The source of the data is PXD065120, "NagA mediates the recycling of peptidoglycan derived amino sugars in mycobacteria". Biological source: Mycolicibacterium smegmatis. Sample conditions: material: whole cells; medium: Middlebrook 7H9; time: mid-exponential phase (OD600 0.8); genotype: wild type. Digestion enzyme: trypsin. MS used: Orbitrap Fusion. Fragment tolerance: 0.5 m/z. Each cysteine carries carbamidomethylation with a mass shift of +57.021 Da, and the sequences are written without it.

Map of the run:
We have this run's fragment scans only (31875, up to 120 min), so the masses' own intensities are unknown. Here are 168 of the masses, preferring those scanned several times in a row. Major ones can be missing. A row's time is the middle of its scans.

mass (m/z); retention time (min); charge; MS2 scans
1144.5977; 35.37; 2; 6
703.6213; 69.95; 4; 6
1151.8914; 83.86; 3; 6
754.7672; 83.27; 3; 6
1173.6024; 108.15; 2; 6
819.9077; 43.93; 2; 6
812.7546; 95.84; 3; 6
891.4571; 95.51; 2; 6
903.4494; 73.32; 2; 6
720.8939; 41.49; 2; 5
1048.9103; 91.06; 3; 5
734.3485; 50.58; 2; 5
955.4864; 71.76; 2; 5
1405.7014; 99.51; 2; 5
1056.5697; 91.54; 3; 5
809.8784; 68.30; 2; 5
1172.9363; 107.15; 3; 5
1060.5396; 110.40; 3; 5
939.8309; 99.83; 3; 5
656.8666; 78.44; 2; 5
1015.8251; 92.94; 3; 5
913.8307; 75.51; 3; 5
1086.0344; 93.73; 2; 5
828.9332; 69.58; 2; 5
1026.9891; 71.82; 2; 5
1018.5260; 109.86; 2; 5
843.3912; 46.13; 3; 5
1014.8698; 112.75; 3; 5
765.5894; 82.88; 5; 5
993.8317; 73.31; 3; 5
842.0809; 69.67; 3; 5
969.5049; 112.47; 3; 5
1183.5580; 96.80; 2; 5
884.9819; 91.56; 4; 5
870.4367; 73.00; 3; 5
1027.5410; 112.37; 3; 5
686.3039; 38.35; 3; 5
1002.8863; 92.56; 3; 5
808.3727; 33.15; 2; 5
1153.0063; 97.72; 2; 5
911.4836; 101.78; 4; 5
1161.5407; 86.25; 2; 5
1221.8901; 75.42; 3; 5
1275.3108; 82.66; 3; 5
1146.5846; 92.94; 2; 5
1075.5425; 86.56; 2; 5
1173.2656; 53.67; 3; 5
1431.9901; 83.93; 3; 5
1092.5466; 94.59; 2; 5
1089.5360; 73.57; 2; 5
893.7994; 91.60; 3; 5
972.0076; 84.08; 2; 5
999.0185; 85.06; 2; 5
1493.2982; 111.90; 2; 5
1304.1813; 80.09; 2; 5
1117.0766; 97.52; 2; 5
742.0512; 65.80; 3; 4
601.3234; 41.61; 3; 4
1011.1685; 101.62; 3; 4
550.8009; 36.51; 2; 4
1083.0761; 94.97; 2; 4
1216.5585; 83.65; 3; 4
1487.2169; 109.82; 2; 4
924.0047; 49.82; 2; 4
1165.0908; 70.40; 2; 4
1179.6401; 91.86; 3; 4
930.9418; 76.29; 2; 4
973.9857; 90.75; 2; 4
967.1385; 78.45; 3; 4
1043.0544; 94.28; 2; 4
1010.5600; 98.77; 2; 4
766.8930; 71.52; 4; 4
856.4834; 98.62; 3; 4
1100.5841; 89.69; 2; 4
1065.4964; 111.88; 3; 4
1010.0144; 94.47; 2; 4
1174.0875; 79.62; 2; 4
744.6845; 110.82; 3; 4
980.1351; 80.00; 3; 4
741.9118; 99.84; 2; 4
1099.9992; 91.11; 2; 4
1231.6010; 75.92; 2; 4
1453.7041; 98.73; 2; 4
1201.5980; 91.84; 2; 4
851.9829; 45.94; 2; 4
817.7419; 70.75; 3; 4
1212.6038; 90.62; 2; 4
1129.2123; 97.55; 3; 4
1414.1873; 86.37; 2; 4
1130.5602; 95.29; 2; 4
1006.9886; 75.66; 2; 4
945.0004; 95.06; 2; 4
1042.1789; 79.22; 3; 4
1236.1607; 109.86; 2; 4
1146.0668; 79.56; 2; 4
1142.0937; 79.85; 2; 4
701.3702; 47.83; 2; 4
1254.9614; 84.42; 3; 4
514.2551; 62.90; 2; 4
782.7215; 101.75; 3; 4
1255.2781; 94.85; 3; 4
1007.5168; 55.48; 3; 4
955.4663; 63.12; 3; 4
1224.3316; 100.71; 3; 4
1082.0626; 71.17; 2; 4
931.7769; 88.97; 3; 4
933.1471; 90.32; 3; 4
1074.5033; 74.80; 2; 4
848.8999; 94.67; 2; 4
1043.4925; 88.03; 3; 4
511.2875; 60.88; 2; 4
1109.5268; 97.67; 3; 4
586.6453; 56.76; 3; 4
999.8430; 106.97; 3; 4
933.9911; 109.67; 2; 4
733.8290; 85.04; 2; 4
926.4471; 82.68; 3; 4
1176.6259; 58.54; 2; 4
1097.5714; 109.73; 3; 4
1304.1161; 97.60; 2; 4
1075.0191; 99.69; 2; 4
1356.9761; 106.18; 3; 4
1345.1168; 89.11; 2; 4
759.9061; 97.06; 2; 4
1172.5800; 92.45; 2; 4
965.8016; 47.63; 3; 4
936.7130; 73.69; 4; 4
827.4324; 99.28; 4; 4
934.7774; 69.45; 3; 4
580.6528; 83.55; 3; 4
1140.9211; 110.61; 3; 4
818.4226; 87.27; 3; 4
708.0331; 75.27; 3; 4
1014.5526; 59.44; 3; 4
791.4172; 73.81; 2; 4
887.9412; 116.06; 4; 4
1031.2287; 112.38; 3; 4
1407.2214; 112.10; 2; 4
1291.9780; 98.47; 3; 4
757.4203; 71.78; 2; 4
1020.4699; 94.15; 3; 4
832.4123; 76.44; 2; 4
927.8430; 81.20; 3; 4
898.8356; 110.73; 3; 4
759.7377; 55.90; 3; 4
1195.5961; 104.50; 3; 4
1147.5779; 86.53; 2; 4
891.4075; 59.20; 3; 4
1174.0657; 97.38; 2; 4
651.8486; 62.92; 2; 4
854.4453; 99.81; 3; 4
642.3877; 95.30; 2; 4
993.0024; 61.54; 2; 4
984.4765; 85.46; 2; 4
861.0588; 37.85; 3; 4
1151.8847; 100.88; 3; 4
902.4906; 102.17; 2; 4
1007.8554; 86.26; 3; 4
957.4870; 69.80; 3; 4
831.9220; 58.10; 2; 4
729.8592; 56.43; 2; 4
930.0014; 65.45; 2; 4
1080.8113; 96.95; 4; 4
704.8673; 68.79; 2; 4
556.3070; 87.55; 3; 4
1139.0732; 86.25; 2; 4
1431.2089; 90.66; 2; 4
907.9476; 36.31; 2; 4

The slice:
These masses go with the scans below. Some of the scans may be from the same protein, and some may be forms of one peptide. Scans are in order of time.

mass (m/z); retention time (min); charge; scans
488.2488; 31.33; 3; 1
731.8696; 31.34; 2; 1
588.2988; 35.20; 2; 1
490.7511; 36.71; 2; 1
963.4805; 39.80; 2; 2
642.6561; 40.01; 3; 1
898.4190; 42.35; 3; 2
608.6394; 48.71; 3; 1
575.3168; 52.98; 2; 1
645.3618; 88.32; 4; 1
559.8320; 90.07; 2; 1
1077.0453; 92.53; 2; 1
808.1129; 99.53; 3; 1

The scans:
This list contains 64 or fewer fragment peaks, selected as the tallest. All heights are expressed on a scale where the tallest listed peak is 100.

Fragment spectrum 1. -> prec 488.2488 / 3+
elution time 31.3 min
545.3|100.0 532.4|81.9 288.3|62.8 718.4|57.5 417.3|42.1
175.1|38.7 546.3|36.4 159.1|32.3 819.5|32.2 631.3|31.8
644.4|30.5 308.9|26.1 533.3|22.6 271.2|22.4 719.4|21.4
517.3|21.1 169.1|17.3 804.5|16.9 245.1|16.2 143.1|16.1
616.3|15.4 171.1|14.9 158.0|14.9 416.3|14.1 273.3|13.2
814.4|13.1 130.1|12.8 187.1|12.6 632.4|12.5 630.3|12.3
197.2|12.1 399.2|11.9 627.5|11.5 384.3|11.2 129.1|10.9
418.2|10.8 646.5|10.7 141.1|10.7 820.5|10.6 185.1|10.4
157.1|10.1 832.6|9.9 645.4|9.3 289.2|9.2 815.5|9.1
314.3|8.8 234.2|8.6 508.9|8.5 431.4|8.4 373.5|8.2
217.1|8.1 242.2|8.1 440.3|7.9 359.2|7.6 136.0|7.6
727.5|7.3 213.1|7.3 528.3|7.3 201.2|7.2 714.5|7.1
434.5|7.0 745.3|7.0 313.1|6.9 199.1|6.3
Match: MRQEVTSVDELR (prob. 99%)
From: Phosphohydrolase (MSMEG_1061, A0QRB9)
Ions assigned: y1 175.1, y2 288.3, y3 417.3, y4 532.4, y5 631.3, y6 718.4, y7 819.5, b3 416.3, b4 545.3, b4++ 273.3, b5 644.4, b6 745.3, b6++ 373.5, b7 832.6, y1-H2O 157.1, b4-NH3 528.3, b6-H2O 727.5, b7-H2O 814.4, a4 517.3, a5 616.3, b2-NH3 or y2-NH3 271.2, b3-NH3 or y3-H2O 399.2, y3 M+1 418.2, y4 M+1 533.3, b4 M+1 546.3, y5 M+1 632.4, b5 M+1 645.4, y6 M+1 719.4, y7 M+1 820.5

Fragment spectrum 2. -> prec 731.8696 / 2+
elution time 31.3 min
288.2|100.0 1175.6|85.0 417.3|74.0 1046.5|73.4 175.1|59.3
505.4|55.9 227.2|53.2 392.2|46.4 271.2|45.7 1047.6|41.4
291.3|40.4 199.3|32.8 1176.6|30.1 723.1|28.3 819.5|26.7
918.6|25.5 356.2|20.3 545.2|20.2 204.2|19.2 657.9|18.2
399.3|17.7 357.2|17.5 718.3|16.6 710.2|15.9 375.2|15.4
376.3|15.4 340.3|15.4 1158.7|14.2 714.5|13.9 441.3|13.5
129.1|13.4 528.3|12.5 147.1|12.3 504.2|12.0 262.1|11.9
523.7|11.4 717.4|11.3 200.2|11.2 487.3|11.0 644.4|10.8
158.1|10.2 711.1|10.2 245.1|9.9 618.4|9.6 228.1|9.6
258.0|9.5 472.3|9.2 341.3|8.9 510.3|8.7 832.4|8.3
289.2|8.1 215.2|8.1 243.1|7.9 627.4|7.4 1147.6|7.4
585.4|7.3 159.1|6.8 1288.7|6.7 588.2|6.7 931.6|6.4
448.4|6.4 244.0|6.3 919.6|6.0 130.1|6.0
The same neutral mass as scan 1, in a different charge state and at about the same time. Recurring here: that scan's b4, b5, b7, y1, y3, y6 and y7.
Match: MRQEVTSVDELR (prob. 99%)
From: Phosphohydrolase (MSMEG_1061, A0QRB9)
Ions assigned: y1 175.1, y3 417.3, y6 718.3, y7 819.5, y8 918.6, y9 1047.6, y10 1175.6, b4 545.2, b5 644.4, b7 832.4, b8 931.6, b9 1046.5, b9++ 523.7, b11 1288.7, y1-NH3 158.1, b2-NH3 271.2, b4-NH3 528.3, b5-NH3 627.4, a6 717.4, a10 1147.6, b2 or y2 288.2, y3-H2O or b3-NH3 399.3, y10-NH3 or b10-NH3 1158.7, parent-H2O++ 723.1, y8 M+1 919.6, y10 M+1 1176.6

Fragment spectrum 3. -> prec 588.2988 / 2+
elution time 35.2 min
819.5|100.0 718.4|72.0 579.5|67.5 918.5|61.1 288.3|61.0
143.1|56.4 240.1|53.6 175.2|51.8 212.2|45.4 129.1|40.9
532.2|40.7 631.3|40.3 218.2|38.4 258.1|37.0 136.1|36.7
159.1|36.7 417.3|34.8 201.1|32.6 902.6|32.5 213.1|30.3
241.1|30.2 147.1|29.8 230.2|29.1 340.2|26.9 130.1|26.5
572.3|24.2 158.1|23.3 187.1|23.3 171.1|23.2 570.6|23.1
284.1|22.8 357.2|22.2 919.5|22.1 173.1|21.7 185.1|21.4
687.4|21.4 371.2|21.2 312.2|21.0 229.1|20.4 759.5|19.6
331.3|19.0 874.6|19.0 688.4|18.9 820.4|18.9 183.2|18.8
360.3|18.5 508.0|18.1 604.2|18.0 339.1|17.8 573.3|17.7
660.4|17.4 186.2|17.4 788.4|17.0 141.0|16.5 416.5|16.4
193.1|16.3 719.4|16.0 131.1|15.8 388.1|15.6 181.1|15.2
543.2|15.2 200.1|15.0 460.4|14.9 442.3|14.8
Against scan 1, this peptide measures about 287.14 Da lighter. Shared peaks include that scan's y1, y2, y3, y4, y5, y6 and y7. Shifted by that mass: that scan's b4 to 258.1 (b2 here), b5 to 357.2 (b3 here).
Match: QEVTSVDELR (prob. 99%)
From: Phosphohydrolase (MSMEG_1061, A0QRB9)
Ions assigned: y1 175.2, y2 288.3, y3 417.3, y4 532.2, y5 631.3, y6 718.4, y7 819.5, y8 918.5, b2 258.1, b3 357.2, b7 759.5, y1-NH3 158.1, b2-H2O 240.1, b3-H2O 339.1, b3-NH3 340.2, a2 230.2, parent-H2O++ 579.5, y6 M+1 719.4, y7 M+1 820.4, y8 M+1 919.5

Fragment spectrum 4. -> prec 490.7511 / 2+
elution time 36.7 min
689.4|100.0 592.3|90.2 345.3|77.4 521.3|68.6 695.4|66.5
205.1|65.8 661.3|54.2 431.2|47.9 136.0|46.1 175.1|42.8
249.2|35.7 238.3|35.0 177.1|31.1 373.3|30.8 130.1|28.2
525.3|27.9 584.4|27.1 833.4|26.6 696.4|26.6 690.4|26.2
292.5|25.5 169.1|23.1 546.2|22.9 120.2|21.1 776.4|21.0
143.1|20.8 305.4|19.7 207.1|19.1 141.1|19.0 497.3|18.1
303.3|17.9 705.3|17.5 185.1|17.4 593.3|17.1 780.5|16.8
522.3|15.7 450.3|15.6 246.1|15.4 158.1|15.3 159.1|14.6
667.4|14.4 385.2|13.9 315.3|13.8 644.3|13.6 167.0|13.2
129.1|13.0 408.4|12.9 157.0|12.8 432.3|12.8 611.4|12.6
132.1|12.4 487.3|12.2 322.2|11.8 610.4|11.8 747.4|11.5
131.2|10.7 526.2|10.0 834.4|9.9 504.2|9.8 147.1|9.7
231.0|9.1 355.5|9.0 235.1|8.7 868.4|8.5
Match: FGSPAAQFR (prob. 99%)
From: Flavodoxin/nitric oxide synthase (MSMEI_2315, I7FB67)
Ions assigned: y1 175.1, y2 322.2, y3 450.3, y4 521.3, y5 592.3, y6 689.4, y6++ 345.3, y7 776.4, y8 833.4, b2 205.1, y4-NH3 504.2, a2 177.1, y4 M+1 522.3, y5 M+1 593.3, y6 M+1 690.4, y8 M+1 834.4

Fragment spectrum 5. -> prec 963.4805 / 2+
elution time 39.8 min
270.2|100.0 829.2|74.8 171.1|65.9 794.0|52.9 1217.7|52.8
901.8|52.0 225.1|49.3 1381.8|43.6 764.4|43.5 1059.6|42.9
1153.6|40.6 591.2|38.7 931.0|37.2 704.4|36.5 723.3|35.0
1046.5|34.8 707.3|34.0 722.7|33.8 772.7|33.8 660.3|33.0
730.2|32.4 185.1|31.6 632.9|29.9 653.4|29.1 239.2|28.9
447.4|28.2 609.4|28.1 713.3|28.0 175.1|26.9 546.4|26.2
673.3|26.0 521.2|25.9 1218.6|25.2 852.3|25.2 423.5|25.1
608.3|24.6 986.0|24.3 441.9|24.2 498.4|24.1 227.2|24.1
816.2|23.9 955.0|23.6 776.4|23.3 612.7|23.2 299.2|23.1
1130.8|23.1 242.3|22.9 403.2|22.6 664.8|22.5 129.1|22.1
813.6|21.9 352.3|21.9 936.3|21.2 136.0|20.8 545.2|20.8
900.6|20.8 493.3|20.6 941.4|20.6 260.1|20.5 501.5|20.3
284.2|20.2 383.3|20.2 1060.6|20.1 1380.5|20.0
Match: VAVIYYSATGHGTTMAQR (prob. 99%)
From: Flavodoxin/nitric oxide synthase (MSMEI_2315, I7FB67)
Ions assigned: y1 175.1, y6 707.3, y7 764.4, y10 1059.6, y11 1130.8, y12 1217.7, y12++ 609.4, y13 1380.5, y14++ 772.7, y15++ 829.2, b2 171.1, b3 270.2, b4 383.3, b5 546.4, y9-NH3 941.4, a3 242.3, imm Y 136.0, y10 M+1 1060.6, y12 M+1 1218.6

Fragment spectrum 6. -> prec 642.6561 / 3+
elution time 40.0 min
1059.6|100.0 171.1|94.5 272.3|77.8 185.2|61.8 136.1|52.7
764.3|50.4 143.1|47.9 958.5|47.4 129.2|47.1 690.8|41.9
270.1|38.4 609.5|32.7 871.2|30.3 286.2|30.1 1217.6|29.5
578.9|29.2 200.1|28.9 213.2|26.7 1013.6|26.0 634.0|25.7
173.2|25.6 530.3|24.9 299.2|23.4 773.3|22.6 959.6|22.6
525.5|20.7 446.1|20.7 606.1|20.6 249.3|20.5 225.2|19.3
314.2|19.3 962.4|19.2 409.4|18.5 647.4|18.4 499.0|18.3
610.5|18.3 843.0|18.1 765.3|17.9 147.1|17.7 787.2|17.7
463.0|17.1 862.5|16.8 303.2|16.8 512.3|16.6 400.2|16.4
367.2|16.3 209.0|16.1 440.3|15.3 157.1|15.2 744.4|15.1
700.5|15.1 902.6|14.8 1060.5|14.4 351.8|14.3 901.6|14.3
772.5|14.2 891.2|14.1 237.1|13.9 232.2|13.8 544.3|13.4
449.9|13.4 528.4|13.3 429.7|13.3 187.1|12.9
The same neutral mass as scan 5, at another charge and at about the same time. Shared peaks include scan 5's b2, b3, y7, y10, y12, y12++ and y14++.
Match: VAVIYYSATGHGTTMAQR (prob. 99%)
From: Flavodoxin/nitric oxide synthase (MSMEI_2315, I7FB67)
Ions assigned: y2 303.2, y5 606.1, y7 764.3, y8 901.6, y9 958.5, y10 1059.6, y10++ 530.3, y12 1217.6, y12++ 609.5, y13++ 690.8, y14++ 772.5, b2 171.1, b3 270.1, y1-H2O 157.1, y2-NH3 286.2, b5-H2O 528.4, a2 143.1, imm Y 136.1, y7 M+1 765.3, y9 M+1 959.6, y10 M+1 1060.5

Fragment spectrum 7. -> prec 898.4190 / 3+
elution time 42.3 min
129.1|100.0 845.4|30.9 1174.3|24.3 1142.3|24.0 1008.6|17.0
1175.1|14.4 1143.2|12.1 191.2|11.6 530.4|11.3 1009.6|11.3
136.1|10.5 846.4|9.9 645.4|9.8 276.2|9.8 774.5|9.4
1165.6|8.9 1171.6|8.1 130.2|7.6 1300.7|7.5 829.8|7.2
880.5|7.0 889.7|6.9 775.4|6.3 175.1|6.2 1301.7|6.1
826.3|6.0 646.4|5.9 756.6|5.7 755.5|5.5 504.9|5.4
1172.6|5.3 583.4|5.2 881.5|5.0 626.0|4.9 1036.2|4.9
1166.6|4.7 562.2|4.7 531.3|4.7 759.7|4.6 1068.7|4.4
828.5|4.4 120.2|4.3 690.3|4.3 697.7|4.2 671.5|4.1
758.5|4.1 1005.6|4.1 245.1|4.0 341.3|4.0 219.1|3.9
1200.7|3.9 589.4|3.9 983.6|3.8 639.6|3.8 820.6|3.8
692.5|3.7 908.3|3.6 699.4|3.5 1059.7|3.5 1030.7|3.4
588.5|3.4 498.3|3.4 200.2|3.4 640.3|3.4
Match: AFKPDM[Oxidation]SDKELDEYYAEDNLRK (prob. 99%)
From: Phosphohydrolase (MSMEG_1061, A0QRB9)
Ions assigned: y4 530.4, y5 645.4, y6 774.5, y7 845.4, y8 1008.6, y9 1171.6, y10 1300.7, y19++ 1174.3, b2 219.1, b8 908.3, b10 1165.6, b10++ 583.4, y1-H2O 129.1, y7-NH3 828.5, y11-H2O++ 699.4, a2 191.2, a8 880.5, imm F 120.2, imm Y 136.1, y4 M+1 531.3, y7 M+1 846.4, y8 M+1 1009.6, b10 M+1 1166.6, y9 M+1 1172.6, y10 M+1 1301.7

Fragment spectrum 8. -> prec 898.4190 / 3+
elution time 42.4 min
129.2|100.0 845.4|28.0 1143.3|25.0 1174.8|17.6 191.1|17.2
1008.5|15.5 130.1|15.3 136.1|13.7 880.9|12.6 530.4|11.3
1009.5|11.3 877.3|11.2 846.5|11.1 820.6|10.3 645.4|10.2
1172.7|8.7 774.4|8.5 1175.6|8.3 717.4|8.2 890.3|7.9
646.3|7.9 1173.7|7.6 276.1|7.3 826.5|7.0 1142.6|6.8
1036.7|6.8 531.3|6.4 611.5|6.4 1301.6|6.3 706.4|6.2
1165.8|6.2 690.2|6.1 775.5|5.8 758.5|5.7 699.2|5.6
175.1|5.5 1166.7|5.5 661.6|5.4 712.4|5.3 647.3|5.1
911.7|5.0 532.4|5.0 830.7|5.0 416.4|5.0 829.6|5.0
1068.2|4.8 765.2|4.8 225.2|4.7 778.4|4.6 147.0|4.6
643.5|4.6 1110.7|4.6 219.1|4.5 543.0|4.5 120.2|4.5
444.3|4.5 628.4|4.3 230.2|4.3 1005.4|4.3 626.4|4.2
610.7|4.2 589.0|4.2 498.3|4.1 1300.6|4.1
Same precursor as scan 7 and at about the same time. Shared peaks include scan 7's b2, y4, y5, y6, y7, y8 and y10.
Match: AFKPDM[Oxidation]SDKELDEYYAEDNLRK (prob. 99%)
From: Phosphohydrolase (MSMEG_1061, A0QRB9)
Ions assigned: y1 147.0, y3 416.4, y4 530.4, y5 645.4, y6 774.4, y7 845.4, y8 1008.5, y10 1300.6, y13++ 829.6, y17++ 1068.2, b2 219.1, b4 444.3, y1-H2O 129.2, y13-H2O++ 820.6, b8-H2O 890.3, a2 191.1, imm F 120.2, imm Y 136.1, y7 M+1 846.5, y8 M+1 1009.5

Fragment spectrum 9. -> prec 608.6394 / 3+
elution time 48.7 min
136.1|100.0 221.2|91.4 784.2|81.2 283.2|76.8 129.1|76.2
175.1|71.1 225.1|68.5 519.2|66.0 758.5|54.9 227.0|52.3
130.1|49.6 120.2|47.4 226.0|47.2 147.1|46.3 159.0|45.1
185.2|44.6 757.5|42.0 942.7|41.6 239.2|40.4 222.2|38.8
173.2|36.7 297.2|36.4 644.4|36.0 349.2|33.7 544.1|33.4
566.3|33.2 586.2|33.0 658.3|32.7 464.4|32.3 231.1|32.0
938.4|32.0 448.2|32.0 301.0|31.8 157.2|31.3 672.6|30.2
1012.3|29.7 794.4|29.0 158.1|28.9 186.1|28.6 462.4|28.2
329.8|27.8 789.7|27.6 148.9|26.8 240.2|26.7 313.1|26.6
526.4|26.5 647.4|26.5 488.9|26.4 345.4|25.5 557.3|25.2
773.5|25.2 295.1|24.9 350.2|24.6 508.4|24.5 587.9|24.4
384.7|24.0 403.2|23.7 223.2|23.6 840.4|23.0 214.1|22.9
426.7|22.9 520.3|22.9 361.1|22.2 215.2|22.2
Match: EQFDRPIGSFQAVSSR (prob. 99%)
From: Acyl-CoA dehydrogenase (MSMEG_5907, A0R4P5)
Ions assigned: y1 175.1, y3 349.2, y4 448.2, y5 519.2, y6 647.4, y7 794.4, y9 938.4, y10++ 526.4, y14++ 784.2, b6 773.5, y1-H2O 157.2, imm F 120.2

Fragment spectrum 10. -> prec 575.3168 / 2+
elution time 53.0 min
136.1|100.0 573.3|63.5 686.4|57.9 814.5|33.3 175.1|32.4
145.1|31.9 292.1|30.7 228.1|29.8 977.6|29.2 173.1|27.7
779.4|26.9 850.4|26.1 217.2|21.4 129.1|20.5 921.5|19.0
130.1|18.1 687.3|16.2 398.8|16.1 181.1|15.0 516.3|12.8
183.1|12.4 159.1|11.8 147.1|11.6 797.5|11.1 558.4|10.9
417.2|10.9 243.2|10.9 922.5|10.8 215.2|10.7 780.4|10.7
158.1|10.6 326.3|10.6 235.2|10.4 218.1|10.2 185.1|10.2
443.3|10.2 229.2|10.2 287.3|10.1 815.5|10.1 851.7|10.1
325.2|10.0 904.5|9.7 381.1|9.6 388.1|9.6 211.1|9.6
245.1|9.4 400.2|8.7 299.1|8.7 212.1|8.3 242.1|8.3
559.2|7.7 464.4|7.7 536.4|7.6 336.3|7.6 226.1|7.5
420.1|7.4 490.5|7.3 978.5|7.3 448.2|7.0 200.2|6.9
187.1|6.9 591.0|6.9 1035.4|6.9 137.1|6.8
Match: TAYQLGVLER (prob. 99%)
From: Acyl-CoA dehydrogenase (MSMEG_5907, A0R4P5)
Ions assigned: y1 175.1, y3 417.2, y4 516.3, y5 573.3, y6 686.4, y7 814.5, y8 977.6, b2 173.1, b3 336.3, b4 464.4, y1-NH3 158.1, a2 145.1, imm Y 136.1, y6 M+1 687.3, y7 M+1 815.5, y8 M+1 978.5

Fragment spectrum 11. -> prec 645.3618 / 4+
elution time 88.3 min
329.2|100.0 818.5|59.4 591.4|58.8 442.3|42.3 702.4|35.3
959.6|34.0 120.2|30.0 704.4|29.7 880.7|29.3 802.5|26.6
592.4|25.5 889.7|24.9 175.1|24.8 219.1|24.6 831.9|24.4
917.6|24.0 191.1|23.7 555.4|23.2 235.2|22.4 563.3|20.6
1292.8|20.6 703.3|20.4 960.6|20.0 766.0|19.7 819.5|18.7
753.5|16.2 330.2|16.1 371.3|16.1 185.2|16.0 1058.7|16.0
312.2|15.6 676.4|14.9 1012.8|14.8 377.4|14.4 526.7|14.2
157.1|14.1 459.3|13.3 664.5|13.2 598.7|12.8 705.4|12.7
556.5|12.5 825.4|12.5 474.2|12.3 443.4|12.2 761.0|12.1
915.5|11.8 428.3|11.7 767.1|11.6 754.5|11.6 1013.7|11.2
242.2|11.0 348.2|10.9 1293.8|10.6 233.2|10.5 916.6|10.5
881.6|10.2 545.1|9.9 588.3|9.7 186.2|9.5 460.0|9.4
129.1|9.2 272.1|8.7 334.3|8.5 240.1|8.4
Match: RVDGYLNVLQQPHVGTVFLIPGR (prob. 99%)
From: Phosphohydrolase (MSMEG_1061, A0QRB9)
Ions assigned: y1 175.1, y3 329.2, y4 442.3, y5 555.4, y6 702.4, y9 959.6, y10 1058.7, y11++ 598.7, y12 1292.8, b3 371.3, b4 428.3, b5 591.4, b6 704.4, b7 818.5, b8 917.6, b8++ 459.3, b13++ 761.0, b16++ 889.7, b18++ 1012.8, y1-H2O 157.1, y3-NH3 312.2, a5 563.3, a6 676.4, imm F 120.2, y4 M+1 443.4, b5 M+1 592.4, y6 M+1 703.3, b6 M+1 705.4, b7 M+1 819.5, y9 M+1 960.6, y12 M+1 1293.8

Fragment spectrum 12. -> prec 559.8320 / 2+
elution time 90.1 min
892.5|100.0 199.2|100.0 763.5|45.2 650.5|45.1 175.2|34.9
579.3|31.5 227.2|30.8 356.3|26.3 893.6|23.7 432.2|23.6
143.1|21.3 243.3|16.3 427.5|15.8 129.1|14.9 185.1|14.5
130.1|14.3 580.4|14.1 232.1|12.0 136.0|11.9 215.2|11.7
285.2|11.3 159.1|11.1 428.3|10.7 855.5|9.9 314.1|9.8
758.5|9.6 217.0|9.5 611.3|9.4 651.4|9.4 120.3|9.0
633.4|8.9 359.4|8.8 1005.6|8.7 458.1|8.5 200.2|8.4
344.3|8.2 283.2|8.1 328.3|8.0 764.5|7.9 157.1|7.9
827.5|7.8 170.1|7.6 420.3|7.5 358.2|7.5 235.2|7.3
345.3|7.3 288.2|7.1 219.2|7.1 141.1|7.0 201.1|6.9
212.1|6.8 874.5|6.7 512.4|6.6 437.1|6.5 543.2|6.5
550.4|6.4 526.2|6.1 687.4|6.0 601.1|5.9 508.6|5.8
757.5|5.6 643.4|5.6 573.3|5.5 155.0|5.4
Match: LIELAFSLGR (prob. 99%)
From: Acyl-[acyl-carrier-protein] dehydrogenase MbtN (mbtN, I7FZF6)
Ions assigned: y1 175.2, y2 232.1, y3 345.3, y4 432.2, y5 579.3, y6 650.5, y7 763.5, y8 892.5, y9 1005.6, b2 227.2, b3 356.3, b6 687.4, y1-H2O 157.1, y2-NH3 215.2, y6-NH3 633.4, y8-H2O 874.5, b7-NH3 757.5, a2 199.2, a5 512.4, imm F 120.3, y5 M+1 580.4, y6 M+1 651.4, y7 M+1 764.5, y8 M+1 893.6

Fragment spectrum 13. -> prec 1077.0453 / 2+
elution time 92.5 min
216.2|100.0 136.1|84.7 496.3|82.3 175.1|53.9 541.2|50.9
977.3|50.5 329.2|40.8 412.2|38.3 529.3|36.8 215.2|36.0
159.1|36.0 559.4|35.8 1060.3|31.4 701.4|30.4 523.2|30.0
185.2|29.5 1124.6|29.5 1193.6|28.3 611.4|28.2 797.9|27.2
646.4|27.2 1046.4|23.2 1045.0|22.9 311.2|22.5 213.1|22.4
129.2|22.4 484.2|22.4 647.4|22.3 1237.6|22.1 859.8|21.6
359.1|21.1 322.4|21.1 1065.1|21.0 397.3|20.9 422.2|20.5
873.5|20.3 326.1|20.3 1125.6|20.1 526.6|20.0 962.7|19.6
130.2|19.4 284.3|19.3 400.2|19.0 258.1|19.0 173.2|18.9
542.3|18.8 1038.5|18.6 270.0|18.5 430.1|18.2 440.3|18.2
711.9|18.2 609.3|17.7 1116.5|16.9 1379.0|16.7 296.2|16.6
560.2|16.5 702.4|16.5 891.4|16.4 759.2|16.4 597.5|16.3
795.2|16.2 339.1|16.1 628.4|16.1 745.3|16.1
Match: TNITEIDEITNNALDHLAR (prob. 99%)
From: Flavodoxin/nitric oxide synthase (MSMEI_2315, I7FB67)
Ions assigned: y1 175.1, y4 496.3, y5 611.4, y10 1124.6, y11 1237.6, y14++ 797.9, b2 216.2, b3 329.2, b4 430.1, b5 559.4, y8-H2O 891.4, b3-H2O 311.2, b4-H2O 412.2, b5 M+1 560.2, y10 M+1 1125.6

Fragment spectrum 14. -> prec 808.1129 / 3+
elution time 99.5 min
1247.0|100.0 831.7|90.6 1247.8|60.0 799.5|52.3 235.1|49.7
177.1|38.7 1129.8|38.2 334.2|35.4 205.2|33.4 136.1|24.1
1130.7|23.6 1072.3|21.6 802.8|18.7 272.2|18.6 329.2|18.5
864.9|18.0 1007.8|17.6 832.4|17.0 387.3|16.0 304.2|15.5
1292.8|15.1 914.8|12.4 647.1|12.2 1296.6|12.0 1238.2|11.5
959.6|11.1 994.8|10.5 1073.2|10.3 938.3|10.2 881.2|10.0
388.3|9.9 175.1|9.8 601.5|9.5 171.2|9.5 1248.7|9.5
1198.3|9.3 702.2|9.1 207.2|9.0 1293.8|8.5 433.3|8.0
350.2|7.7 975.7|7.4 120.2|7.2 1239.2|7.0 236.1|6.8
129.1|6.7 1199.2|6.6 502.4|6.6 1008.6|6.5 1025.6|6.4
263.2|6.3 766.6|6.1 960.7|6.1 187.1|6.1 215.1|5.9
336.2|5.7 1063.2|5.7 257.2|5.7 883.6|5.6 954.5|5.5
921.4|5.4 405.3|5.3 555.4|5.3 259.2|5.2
Against scan 11, this peptide measures about 156.10 Da lighter. Recurring here: scan 11's y1, y3, y5, y9 and y12. Shifted by that mass: scan 11's b4 to 272.2 (b3 here).
Match: VDGYLNVLQQPHVGTVFLIPGR (prob. 99%)
From: Phosphohydrolase (MSMEG_1061, A0QRB9)
Ions assigned: y1 175.1, y3 329.2, y5 555.4, y9 959.6, y12 1292.8, y12++ 647.1, y15++ 831.7, y16++ 881.2, y17++ 938.3, y18++ 994.8, b3 272.2, a2 187.1, imm F 120.2, imm Y 136.1, y9 M+1 960.7, y12 M+1 1293.8

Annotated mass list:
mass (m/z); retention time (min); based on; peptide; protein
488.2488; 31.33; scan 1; MRQEVTSVDELR; Phosphohydrolase (A0QRB9)
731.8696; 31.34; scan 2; MRQEVTSVDELR; Phosphohydrolase (A0QRB9)
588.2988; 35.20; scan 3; QEVTSVDELR; Phosphohydrolase (A0QRB9)
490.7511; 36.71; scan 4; FGSPAAQFR; Flavodoxin/nitric oxide synthase (I7FB67)
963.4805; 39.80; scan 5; VAVIYYSATGHGTTMAQR; Flavodoxin/nitric oxide synthase (I7FB67)
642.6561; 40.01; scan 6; VAVIYYSATGHGTTMAQR; Flavodoxin/nitric oxide synthase (I7FB67)
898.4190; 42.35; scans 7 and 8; AFKPDM[Oxidation]SDKELDEYYAEDNLRK; Phosphohydrolase (A0QRB9)
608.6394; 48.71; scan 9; EQFDRPIGSFQAVSSR; Acyl-CoA dehydrogenase (A0R4P5)
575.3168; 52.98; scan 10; TAYQLGVLER; Acyl-CoA dehydrogenase (A0R4P5)
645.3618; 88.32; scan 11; RVDGYLNVLQQPHVGTVFLIPGR; Phosphohydrolase (A0QRB9)
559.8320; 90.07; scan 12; LIELAFSLGR; mbtN
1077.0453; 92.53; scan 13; TNITEIDEITNNALDHLAR; Flavodoxin/nitric oxide synthase (I7FB67)
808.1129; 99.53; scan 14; VDGYLNVLQQPHVGTVFLIPGR; Phosphohydrolase (A0QRB9)

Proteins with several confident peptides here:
- Scans 1, 2, 3, 7, 8, 11 and 14: 5 peptides of Phosphohydrolase (MSMEG_1061, A0QRB9). These scans cover residues 1-12, 85-107 and 180-201 of its 204 residues.
- Scans 4, 5, 6 and 13: 3 peptides of Flavodoxin/nitric oxide synthase (MSMEI_2315, I7FB67). These scans cover residues 8-25, 89-97 and 174-192 of its 203 residues.
- Scans 9 and 10: 2 peptides of Acyl-CoA dehydrogenase (MSMEG_5907, A0R4P5). These scans cover residues 230-239 and 252-267 of its 365 residues.